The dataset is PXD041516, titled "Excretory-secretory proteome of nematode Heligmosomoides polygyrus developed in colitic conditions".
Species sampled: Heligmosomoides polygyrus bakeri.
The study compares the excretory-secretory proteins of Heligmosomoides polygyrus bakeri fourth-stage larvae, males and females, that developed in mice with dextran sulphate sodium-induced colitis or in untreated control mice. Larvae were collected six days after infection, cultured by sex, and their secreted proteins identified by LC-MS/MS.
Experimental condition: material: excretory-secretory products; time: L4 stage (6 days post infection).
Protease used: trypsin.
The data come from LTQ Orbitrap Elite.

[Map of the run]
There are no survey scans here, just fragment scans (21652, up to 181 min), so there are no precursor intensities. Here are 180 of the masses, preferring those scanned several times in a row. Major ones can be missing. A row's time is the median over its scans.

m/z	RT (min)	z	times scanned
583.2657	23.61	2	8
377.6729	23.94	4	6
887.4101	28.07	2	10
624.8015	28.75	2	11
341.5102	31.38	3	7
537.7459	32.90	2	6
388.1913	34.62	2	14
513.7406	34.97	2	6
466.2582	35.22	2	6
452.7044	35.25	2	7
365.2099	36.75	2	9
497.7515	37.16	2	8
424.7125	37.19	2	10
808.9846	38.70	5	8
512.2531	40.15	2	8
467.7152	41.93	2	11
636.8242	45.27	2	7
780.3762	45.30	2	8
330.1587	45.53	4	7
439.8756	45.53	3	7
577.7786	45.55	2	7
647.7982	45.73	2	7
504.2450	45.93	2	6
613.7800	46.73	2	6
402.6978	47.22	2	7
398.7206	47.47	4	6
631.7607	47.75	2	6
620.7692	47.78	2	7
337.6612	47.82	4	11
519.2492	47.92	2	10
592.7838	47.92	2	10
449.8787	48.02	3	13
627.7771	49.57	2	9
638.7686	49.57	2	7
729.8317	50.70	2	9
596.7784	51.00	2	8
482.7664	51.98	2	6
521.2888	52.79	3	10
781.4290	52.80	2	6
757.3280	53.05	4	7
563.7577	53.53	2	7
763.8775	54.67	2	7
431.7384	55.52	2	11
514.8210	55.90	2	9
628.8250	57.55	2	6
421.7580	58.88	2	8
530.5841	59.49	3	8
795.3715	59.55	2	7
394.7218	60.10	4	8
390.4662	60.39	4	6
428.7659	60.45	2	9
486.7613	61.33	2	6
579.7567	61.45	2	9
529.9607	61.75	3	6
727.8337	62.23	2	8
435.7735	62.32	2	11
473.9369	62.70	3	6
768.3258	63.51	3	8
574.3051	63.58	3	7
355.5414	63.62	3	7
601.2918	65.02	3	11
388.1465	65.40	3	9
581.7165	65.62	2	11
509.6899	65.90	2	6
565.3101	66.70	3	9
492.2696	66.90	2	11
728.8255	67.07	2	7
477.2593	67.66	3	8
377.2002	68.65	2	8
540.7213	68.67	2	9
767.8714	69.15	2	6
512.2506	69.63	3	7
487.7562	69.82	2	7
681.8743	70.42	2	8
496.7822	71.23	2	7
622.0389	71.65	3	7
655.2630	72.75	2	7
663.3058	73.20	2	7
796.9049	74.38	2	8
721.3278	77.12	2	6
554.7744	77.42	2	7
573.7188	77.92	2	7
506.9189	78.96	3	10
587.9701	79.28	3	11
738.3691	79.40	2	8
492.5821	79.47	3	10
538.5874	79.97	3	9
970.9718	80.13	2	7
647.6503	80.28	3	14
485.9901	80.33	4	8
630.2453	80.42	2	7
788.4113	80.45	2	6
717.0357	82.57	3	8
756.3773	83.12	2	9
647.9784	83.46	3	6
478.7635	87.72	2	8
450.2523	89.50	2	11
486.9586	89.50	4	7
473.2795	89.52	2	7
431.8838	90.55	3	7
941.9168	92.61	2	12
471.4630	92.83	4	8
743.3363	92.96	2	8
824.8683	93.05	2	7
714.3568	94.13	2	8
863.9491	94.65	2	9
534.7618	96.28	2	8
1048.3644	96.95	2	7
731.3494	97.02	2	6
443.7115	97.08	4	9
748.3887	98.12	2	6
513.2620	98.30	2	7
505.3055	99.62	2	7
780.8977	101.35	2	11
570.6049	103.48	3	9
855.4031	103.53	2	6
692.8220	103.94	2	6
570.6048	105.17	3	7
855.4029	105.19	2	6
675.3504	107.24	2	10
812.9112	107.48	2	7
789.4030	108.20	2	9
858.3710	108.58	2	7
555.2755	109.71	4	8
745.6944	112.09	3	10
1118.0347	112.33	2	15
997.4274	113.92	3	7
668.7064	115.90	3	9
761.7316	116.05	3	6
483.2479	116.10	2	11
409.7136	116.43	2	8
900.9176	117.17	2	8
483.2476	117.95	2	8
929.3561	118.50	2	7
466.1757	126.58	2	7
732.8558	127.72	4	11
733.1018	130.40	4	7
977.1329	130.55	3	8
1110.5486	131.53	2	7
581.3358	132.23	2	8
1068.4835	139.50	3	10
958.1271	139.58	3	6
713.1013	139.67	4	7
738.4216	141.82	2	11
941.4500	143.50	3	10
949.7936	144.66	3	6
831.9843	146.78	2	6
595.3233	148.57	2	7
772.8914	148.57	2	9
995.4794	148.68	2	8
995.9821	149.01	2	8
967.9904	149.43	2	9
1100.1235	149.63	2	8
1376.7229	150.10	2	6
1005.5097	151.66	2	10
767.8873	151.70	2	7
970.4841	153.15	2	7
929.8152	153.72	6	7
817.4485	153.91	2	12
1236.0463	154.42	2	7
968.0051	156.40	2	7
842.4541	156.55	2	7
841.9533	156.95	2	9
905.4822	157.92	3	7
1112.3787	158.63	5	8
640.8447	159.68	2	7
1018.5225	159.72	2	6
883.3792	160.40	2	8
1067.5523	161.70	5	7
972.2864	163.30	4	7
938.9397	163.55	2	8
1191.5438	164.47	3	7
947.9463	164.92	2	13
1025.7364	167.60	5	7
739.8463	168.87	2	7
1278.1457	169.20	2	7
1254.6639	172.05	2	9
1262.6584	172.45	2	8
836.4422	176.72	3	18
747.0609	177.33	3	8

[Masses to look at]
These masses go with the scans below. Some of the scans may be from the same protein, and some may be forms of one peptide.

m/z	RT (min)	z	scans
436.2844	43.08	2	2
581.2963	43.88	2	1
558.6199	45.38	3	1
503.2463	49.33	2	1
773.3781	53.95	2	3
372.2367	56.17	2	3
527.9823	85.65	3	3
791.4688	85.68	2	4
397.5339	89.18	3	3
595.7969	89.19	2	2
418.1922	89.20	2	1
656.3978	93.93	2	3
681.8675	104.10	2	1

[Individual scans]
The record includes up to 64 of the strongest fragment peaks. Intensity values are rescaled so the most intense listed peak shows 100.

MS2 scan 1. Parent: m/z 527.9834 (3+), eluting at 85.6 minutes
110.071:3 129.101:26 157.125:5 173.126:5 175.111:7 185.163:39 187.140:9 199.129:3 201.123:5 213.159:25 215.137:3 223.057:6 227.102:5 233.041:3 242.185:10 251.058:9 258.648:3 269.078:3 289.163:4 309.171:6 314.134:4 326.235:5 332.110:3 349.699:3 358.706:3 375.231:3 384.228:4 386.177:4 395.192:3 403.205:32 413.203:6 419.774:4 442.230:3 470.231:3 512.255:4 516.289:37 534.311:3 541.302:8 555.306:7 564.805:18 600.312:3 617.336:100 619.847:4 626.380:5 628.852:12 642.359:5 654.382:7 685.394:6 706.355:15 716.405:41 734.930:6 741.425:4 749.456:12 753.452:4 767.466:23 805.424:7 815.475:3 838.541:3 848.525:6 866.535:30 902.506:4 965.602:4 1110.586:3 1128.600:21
Peak assignments: {"185.163": "a2", "201.123": "internal-VT", "213.159": "b2", "215.137": "internal-TL", "227.102": "internal-PE", "242.185": "internal-IK", "258.648": "y4(2+)", "289.163": "y2", "309.171": "y5(2+)", "314.134": "internal-PES", "349.699": "y6-H2O(2+)", "358.706": "y6(2+)", "375.231": "b7-H2O(2+)", "386.177": "y3-NH3", "403.205": "y3", "413.203": "internal-PESV", "442.230": "internal-KPES", "516.289": "y4", "564.805": "y10(2+)", "600.312": "y5-NH3", "617.336": "y5", "619.847": "y11-H2O(2+)", "628.852": "y11(2+)", "685.394": "y12(2+)", "716.405": "y6", "734.930": "y13(2+)", "749.456": "b7-H2O", "767.466": "b7", "815.475": "y7", "838.541": "a8", "848.525": "b8-H2O", "866.535": "b8", "902.506": "y8", "965.602": "b9", "1110.586": "y10-H2O", "1128.600": "y10"}
Top hit: IVIKPESVVTLNNR - 0.99
From: DNA-directed RNA polymerase (HPBE_LOCUS15579, A0A183G2N6)

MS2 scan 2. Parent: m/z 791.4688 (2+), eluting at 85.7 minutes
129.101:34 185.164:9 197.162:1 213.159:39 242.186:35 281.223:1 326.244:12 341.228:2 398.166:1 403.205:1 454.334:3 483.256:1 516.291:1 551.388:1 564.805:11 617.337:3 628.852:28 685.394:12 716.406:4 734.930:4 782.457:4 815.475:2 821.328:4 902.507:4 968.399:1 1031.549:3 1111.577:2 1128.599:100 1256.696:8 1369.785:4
The same neutral mass as scan 1, in a different charge state and at about the same time. Shared peaks include that scan's y6, y7, y8, y10, y10(2+), y11(2+), y12(2+) and y13(2+).
Peak assignments: {"185.164": "a2", "213.159": "b2", "242.186": "internal-IK", "326.244": "b3", "403.205": "y3", "516.291": "y4", "551.388": "b5", "564.805": "y10(2+)", "617.337": "y5", "628.852": "y11(2+)", "685.394": "y12(2+)", "716.406": "y6", "734.930": "y13(2+)", "815.475": "y7", "902.507": "y8", "1031.549": "y9", "1111.577": "y10-NH3", "1128.599": "y10", "1256.696": "y11", "1369.785": "y12"}
Top hit: IVIKPESVVTLNNR - 0.99
From: DNA-directed RNA polymerase (HPBE_LOCUS15579, A0A183G2N6)

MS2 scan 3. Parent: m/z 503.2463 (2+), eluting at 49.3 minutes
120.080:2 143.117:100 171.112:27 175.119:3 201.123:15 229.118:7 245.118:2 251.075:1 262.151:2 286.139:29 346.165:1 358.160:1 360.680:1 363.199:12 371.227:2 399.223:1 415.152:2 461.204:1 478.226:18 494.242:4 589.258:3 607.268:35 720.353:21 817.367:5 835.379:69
Peak assignments: {"143.117": "a2", "171.112": "b2", "175.119": "y1", "201.123": "internal-ID-CO", "229.118": "internal-ID", "262.151": "y2", "286.139": "b3", "358.160": "internal-DLE", "360.680": "y6(2+)", "363.199": "y3", "371.227": "a4", "399.223": "b4", "461.204": "y4-NH3", "478.226": "y4", "494.242": "parent-H2O(2+)", "589.258": "y5-H2O", "607.268": "y5", "720.353": "y6", "817.367": "y7-H2O", "835.379": "y7"}
Top hit: GIDLEDTSR - 0.99
From: DNA-directed RNA polymerase (HPBE_LOCUS15579, A0A183G2N6)

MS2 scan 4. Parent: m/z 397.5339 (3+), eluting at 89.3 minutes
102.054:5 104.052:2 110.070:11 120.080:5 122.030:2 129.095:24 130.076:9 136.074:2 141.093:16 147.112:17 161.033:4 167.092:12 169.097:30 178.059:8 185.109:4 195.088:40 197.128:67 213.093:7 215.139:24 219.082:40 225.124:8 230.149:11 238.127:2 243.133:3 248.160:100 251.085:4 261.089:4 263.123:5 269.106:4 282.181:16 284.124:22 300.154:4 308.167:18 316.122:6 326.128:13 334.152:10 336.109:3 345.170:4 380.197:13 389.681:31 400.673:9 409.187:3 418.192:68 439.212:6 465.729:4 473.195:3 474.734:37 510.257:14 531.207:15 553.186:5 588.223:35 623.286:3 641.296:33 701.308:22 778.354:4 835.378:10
Peak assignments: {"102.054": "a1", "104.052": "imm. M", "110.070": "imm. H", "120.080": "imm. F", "147.112": "y1", "167.092": "internal-GH-CO", "195.088": "internal-GH", "215.139": "a2", "225.124": "b2-H2O", "230.149": "y2-H2O", "243.133": "b2", "248.160": "y2", "269.106": "internal-HM", "326.128": "internal-GHM", "389.681": "y6(2+)", "409.187": "y7-H2O(2+)", "418.192": "y7(2+)", "439.212": "internal-LGHM", "465.729": "y8-H2O(2+)", "473.195": "internal-GHMF", "474.734": "y8(2+)", "510.257": "y4", "623.286": "y5-H2O", "641.296": "y5", "778.354": "y6", "835.378": "y7"}
Top hit: ELLGHMFDTK - 0.99
From: DNA-directed RNA polymerase (HPBE_LOCUS15579, A0A183G2N6)

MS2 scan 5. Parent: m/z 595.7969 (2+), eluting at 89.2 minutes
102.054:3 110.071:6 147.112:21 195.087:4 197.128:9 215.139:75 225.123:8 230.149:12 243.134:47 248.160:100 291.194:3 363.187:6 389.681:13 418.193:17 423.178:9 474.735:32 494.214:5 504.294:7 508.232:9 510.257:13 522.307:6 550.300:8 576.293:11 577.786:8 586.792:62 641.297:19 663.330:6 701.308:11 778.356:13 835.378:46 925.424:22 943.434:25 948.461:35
Same neutral mass as scan 4, in a different charge state and at about the same time. Recurring here: that scan's y2, y4, y5, y6, y6(2+), y7, y7(2+) and y8(2+).
Peak assignments: {"102.054": "a1", "110.071": "imm. H", "147.112": "y1", "195.087": "internal-GH", "215.139": "a2", "225.123": "b2-H2O", "230.149": "y2-H2O", "243.134": "b2", "248.160": "y2", "363.187": "y3", "389.681": "y6(2+)", "418.193": "y7(2+)", "474.735": "y8(2+)", "510.257": "y4", "522.307": "a5", "550.300": "b5", "586.792": "parent-H2O(2+)", "641.297": "y5", "663.330": "b6-H2O", "778.356": "y6", "835.378": "y7", "925.424": "b8-H2O", "943.434": "b8", "948.461": "y8"}
Top hit: ELLGHMFDTK - 0.99
From: DNA-directed RNA polymerase (HPBE_LOCUS15579, A0A183G2N6)

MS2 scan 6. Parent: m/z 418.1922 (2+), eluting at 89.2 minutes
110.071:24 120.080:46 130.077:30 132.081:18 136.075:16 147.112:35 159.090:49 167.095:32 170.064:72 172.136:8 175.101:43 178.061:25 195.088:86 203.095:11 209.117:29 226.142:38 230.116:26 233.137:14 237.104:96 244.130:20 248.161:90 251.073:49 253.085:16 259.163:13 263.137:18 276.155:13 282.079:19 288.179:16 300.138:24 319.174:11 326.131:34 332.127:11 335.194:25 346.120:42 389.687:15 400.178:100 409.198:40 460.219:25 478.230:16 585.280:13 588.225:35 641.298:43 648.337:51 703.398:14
Relative to scan 5, the neutral mass is about 355.21 Da lighter. Shared peaks include scan 5's y1, y2, y5 and y6(2+). Moved by the same mass: that scan's b5 to 195.088 (b2 here), b8 to 588.225 (b5 here).
Peak assignments: {"110.071": "imm. H", "120.080": "imm. F", "147.112": "y1", "167.095": "a2", "195.088": "b2", "237.104": "b4(2+)", "248.161": "y2", "326.131": "b3", "389.687": "y6(2+)", "588.225": "b5", "641.298": "y5"}
Top hit: GHMFDTK - 0.98
From: DNA-directed RNA polymerase (HPBE_LOCUS15579, A0A183G2N6)

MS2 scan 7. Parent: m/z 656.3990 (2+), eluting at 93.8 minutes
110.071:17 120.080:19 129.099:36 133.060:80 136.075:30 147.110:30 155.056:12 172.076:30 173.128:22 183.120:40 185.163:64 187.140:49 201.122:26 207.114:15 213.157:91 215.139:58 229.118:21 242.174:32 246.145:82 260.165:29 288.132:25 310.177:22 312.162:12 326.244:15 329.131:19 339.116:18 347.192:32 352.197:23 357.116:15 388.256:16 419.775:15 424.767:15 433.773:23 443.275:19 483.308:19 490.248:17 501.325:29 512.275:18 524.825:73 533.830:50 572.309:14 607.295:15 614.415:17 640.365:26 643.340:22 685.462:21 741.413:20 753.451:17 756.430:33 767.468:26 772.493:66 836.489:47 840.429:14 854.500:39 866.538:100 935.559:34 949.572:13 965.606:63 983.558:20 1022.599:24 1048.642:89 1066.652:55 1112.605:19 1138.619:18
Against scan 2, the neutral mass is about 270.14 Da lighter. Shared peaks include scan 2's b2 and b3. Shifted by that mass: that scan's y3 to 133.060 (y1 here), y4 to 246.145 (y2 here), y5 to 347.192 (y3 here).
Peak assignments: {"133.060": "y1", "173.128": "internal-VT-CO", "185.163": "a2", "201.122": "internal-VT", "213.157": "b2", "215.139": "internal-TL", "229.118": "y2-NH3", "246.145": "y2", "326.244": "b3", "347.192": "y3", "424.767": "b8-H2O(2+)", "433.773": "b8(2+)", "483.308": "b9(2+)", "512.275": "internal-PESVV", "524.825": "b10-H2O(2+)", "533.830": "b10(2+)", "767.468": "b7", "866.538": "b8", "965.606": "b9", "1048.642": "b10-H2O", "1066.652": "b10"}
Top hit: IVIKPESVVTLN - 0.99
From: DNA-directed RNA polymerase (HPBE_LOCUS15579, A0A183G2N6)

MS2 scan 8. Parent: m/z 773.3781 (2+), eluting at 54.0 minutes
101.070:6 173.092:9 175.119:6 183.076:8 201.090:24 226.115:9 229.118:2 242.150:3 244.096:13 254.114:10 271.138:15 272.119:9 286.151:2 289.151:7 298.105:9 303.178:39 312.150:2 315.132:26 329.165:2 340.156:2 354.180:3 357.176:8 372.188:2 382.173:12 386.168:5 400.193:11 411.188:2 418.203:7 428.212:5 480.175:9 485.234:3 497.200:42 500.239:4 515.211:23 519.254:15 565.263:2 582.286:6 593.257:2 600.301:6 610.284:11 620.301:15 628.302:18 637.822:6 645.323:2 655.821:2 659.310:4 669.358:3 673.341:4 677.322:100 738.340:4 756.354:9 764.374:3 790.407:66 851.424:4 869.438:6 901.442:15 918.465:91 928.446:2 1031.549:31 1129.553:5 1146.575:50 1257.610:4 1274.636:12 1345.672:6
Peak assignments: {"101.070": "imm. Q", "173.092": "a2", "175.119": "y1", "183.076": "b2-H2O", "201.090": "b2", "229.118": "internal-DI", "242.150": "internal-IQ", "254.114": "b3-H2O", "286.151": "y2-NH3", "303.178": "y2", "315.132": "internal-AQD", "357.176": "internal-QDI", "382.173": "b4-H2O", "386.168": "internal-AAQD", "400.193": "y3-H2O", "418.203": "y3", "428.212": "internal-AQDI", "485.234": "internal-QDIQ", "497.200": "b5-H2O", "515.211": "b5", "519.254": "y4", "610.284": "b6-H2O", "620.301": "y5", "637.822": "y11(2+)", "659.310": "y6-H2O", "673.341": "y12(2+)", "677.322": "y6", "738.340": "b7-H2O", "756.354": "b7", "764.374": "parent-H2O(2+)", "790.407": "y7", "851.424": "b8-H2O", "869.438": "b8", "901.442": "y8-NH3", "918.465": "y8", "1031.549": "y9", "1129.553": "y10-NH3", "1146.575": "y10", "1257.610": "y11-NH3", "1274.636": "y11", "1345.672": "y12"}
Top hit: EAAQDIQLGTTDQR - 0.99
From: DNA-directed RNA polymerase (HPBE_LOCUS15579, A0A183G2N6)

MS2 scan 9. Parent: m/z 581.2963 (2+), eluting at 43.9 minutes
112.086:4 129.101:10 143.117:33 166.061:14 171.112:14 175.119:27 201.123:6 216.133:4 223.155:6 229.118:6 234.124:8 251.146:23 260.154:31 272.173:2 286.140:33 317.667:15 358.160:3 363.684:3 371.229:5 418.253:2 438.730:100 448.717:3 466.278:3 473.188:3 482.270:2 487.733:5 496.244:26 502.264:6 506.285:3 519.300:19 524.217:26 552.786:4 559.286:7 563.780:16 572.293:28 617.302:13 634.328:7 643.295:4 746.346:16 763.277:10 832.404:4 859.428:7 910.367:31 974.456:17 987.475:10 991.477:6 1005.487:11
Relative to scan 3, this peptide measures about 156.10 Da heavier. The peaks in common include that scan's b2, b3 and y1. Shifted by that mass, divided by the ion's charge: scan 3's y2 to 418.253 (y3 here), y3 to 519.300 (y4 here), y4 to 634.328 (y5 here), y6(2+) to 438.730 (y7(2+) here), y7 to 991.477 (y8 here).
Peak assignments: {"112.086": "imm. R-NH3", "143.117": "a2", "171.112": "b2", "175.119": "y1", "201.123": "internal-ID-CO", "229.118": "internal-ID", "286.140": "b3", "317.667": "y5(2+)", "358.160": "internal-DLE", "418.253": "y3", "438.730": "y7(2+)", "473.188": "internal-DLED", "487.733": "y8-NH3(2+)", "496.244": "y8(2+)", "519.300": "y4", "552.786": "y9(2+)", "572.293": "parent-H2O(2+)", "617.302": "y5-NH3", "634.328": "y5", "643.295": "b6", "746.346": "y6-NH3", "859.428": "y7-NH3", "974.456": "y8-NH3", "987.475": "b9", "991.477": "y8"}
Top hit: GIDLEDTSRR - 0.99
From: DNA-directed RNA polymerase (HPBE_LOCUS15579, A0A183G2N6)

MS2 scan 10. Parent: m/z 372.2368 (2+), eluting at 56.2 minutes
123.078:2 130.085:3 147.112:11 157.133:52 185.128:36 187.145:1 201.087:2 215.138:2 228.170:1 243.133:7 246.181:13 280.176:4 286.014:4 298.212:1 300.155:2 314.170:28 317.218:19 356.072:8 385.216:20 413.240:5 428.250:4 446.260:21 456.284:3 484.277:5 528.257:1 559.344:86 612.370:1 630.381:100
Peak assignments: {"130.085": "y1-NH3", "147.112": "y1", "157.133": "a2", "185.128": "b2", "201.087": "internal-EA", "215.138": "internal-LE-CO", "228.170": "y2-H2O", "243.133": "internal-LE", "246.181": "y2", "280.176": "y5(2+)", "298.212": "b3", "300.155": "internal-EAV", "314.170": "internal-ALE", "317.218": "y3", "413.240": "internal-LEAV", "428.250": "y4-H2O", "446.260": "y4", "559.344": "y5", "612.370": "y6-H2O", "630.381": "y6"}
Top hit: LALEAVK - 0.99
From: DNA-directed RNA polymerase (HPBE_LOCUS15579, A0A183G2N6)

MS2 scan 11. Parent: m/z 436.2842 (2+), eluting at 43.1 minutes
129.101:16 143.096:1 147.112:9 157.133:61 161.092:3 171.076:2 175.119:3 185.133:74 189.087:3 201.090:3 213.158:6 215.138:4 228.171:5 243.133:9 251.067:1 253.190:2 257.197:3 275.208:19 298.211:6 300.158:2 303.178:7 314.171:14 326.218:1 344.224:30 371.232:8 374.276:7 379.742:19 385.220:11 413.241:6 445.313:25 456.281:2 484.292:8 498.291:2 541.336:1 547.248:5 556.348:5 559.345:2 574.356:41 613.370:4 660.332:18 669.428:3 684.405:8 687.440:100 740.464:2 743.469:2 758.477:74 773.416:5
Against scan 10, this peptide measures about 128.09 Da heavier. The peaks in common include scan 10's b3 and y1. Moved by the same mass, divided by the ion's charge: that scan's y2 to 374.276 (y3 here), y3 to 445.313 (y4 here), y4 to 574.356 (y5 here), y5 to 687.440 (y6 here), y5(2+) to 344.224 (y6(2+) here).
Peak assignments: {"129.101": "y1-H2O", "147.112": "y1", "157.133": "a2", "215.138": "internal-LE-CO", "228.171": "internal-VK", "243.133": "internal-LE", "257.197": "y2-H2O", "275.208": "y2", "298.211": "b3", "314.171": "internal-ALE", "344.224": "y6(2+)", "371.232": "y7-NH3(2+)", "374.276": "y3", "379.742": "y7(2+)", "413.241": "internal-LEAV", "445.313": "y4", "498.291": "b5", "556.348": "y5-H2O", "574.356": "y5", "669.428": "y6-H2O", "687.440": "y6", "740.464": "y7-H2O", "758.477": "y7"}
Top hit: LALEAVKK - 0.99
From: DNA-directed RNA polymerase (HPBE_LOCUS15579, A0A183G2N6)

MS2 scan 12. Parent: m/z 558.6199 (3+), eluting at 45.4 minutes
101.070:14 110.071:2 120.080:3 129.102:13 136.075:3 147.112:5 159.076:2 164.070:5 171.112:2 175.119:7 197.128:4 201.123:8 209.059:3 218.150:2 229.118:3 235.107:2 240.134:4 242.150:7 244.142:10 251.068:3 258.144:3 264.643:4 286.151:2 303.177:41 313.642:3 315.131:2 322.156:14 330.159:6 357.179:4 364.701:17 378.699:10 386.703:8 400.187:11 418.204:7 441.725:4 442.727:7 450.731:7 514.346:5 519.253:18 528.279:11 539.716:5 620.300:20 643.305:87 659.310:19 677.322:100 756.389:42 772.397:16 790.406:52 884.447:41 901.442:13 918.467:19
Against scan 8, the neutral mass is about 128.10 Da heavier. The peaks in common include scan 8's y1, y2, y3, y4, y5, y6, y7 and y8. Shifted by that mass: scan 8's b5 to 643.305 (b6 here), b7 to 884.447 (b8 here).
Peak assignments: {"101.070": "imm. Q", "159.076": "internal-GT", "171.112": "internal-LG", "175.119": "y1", "201.123": "internal-DI-CO", "229.118": "internal-DI", "240.134": "b2-H2O", "242.150": "internal-IQ", "258.144": "b2", "264.643": "b5(2+)", "286.151": "y2-NH3", "303.177": "y2", "313.642": "b6-NH3(2+)", "315.131": "internal-AQD", "322.156": "b6(2+)", "330.159": "y6-H2O(2+)", "357.179": "internal-QDI", "378.699": "b7(2+)", "386.703": "y7-H2O(2+)", "418.204": "y3", "442.727": "b8(2+)", "450.731": "y8-H2O(2+)", "519.253": "y4", "528.279": "b5", "620.300": "y5", "643.305": "b6", "659.310": "y6-H2O", "677.322": "y6", "756.389": "b7", "772.397": "y7-H2O", "790.406": "y7", "884.447": "b8", "901.442": "y8-NH3", "918.467": "y8"}
Top hit: KEAAQDIQLGTTDQR - 0.99
From: DNA-directed RNA polymerase (HPBE_LOCUS15579, A0A183G2N6)

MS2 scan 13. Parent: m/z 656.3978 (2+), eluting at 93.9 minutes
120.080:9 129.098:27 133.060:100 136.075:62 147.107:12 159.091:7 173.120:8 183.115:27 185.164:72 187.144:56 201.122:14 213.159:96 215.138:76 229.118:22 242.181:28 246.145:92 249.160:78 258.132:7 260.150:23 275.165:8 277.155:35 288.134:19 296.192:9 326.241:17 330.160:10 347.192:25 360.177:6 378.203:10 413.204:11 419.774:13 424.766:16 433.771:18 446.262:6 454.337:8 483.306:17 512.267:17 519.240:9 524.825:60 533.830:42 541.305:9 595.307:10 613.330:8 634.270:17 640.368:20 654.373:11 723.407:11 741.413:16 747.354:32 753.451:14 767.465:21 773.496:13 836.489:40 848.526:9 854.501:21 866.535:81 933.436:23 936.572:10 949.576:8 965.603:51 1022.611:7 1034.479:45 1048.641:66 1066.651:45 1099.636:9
Same precursor as scan 7 and at about the same time. The peaks in common include that scan's b8(2+), b9, b9(2+), b10, b10(2+), y1, y2 and y3.
Peak assignments: {"133.060": "y1", "185.164": "a2", "187.144": "internal-TL-CO", "201.122": "internal-VT", "213.159": "b2", "215.138": "internal-TL", "229.118": "y2-NH3", "246.145": "y2", "326.241": "b3", "347.192": "y3", "413.204": "internal-PESV", "424.766": "b8-H2O(2+)", "433.771": "b8(2+)", "446.262": "y4", "454.337": "b4", "483.306": "b9(2+)", "524.825": "b10-H2O(2+)", "533.830": "b10(2+)", "767.465": "b7", "848.526": "b8-H2O", "866.535": "b8", "965.603": "b9", "1048.641": "b10-H2O", "1066.651": "b10", "1099.636": "y10"}
Top hit: IVIKPESVVTLN - 0.99
From: DNA-directed RNA polymerase (HPBE_LOCUS15579, A0A183G2N6)

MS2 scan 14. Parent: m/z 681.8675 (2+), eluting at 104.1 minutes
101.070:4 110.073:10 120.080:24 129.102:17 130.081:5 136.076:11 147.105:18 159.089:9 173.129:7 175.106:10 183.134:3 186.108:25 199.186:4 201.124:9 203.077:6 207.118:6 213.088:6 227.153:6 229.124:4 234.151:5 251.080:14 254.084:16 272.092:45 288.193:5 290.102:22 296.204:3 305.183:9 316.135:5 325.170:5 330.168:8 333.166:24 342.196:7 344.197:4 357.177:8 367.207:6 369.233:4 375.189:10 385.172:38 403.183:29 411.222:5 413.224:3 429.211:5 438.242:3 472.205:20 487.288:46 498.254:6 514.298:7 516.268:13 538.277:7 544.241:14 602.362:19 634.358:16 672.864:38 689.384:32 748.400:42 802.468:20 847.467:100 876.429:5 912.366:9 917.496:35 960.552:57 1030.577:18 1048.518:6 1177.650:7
Peak assignments: {"120.080": "imm. F", "129.102": "y1-H2O", "173.129": "internal-SL-CO", "201.124": "internal-SL", "272.092": "b3-H2O", "290.102": "b3", "375.189": "a4", "385.172": "b4-H2O", "403.183": "b4", "487.288": "y5", "498.254": "b5-H2O", "516.268": "b5", "634.358": "y6", "672.864": "parent-H2O(2+)", "748.400": "y7", "847.467": "y8", "960.552": "y9"}
Top hit: DSSLIVNFPGSVK - 0.99
From: MoCF_biosynth domain-containing protein (A0A183FXV9)

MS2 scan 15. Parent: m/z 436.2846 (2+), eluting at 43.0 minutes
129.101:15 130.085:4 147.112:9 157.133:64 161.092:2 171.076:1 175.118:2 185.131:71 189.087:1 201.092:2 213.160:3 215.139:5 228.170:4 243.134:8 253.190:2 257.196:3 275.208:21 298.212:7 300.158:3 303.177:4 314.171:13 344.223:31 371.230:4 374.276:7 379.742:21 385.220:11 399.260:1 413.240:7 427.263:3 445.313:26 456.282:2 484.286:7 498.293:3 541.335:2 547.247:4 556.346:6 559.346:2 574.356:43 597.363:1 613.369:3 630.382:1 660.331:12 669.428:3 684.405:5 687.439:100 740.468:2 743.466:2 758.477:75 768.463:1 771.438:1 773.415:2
Same precursor as scan 11 and at about the same time. The peaks in common include scan 11's y2, y3, y4, y5, y6, y6(2+), y7 and y7(2+).
Peak assignments: {"129.101": "y1-H2O", "130.085": "y1-NH3", "147.112": "y1", "157.133": "a2", "185.131": "b2", "215.139": "internal-LE-CO", "228.170": "internal-VK", "243.134": "internal-LE", "257.196": "y2-H2O", "275.208": "y2", "298.212": "b3", "314.171": "internal-ALE", "344.223": "y6(2+)", "371.230": "y7-NH3(2+)", "374.276": "y3", "379.742": "y7(2+)", "413.240": "internal-LEAV", "445.313": "y4", "498.293": "b5", "556.346": "y5-H2O", "574.356": "y5", "597.363": "b6", "669.428": "y6-H2O", "687.439": "y6", "740.468": "y7-H2O", "758.477": "y7"}
Top hit: LALEAVKK - 0.99
From: DNA-directed RNA polymerase (HPBE_LOCUS15579, A0A183G2N6)

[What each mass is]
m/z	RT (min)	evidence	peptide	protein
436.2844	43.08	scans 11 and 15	LALEAVKK	DNA-directed RNA polymerase (A0A183G2N6)
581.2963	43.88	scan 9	GIDLEDTSRR	DNA-directed RNA polymerase (A0A183G2N6)
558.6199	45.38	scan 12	KEAAQDIQLGTTDQR	DNA-directed RNA polymerase (A0A183G2N6)
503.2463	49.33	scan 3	GIDLEDTSR	DNA-directed RNA polymerase (A0A183G2N6)
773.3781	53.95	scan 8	EAAQDIQLGTTDQR	DNA-directed RNA polymerase (A0A183G2N6)
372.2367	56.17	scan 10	LALEAVK	DNA-directed RNA polymerase (A0A183G2N6)
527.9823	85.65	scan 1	IVIKPESVVTLNNR	DNA-directed RNA polymerase (A0A183G2N6)
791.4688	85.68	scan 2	IVIKPESVVTLNNR	DNA-directed RNA polymerase (A0A183G2N6)
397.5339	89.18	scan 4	ELLGHMFDTK	DNA-directed RNA polymerase (A0A183G2N6)
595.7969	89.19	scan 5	ELLGHMFDTK	DNA-directed RNA polymerase (A0A183G2N6)
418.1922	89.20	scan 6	GHMFDTK	DNA-directed RNA polymerase (A0A183G2N6)
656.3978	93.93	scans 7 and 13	IVIKPESVVTLN	DNA-directed RNA polymerase (A0A183G2N6)
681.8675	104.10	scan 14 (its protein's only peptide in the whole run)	DSSLIVNFPGSVK	MoCF_biosynth domain-containing protein (A0A183FXV9) (rests on one peptide)

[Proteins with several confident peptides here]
- Scans 1, 2, 3, 4, 5, 6, 7, 8, 9, 10, 11, 12, 13 and 15: 10 peptides of DNA-directed RNA polymerase (HPBE_LOCUS15579, A0A183G2N6). These scans cover residues 43-78 and 89-108 of its 147 residues.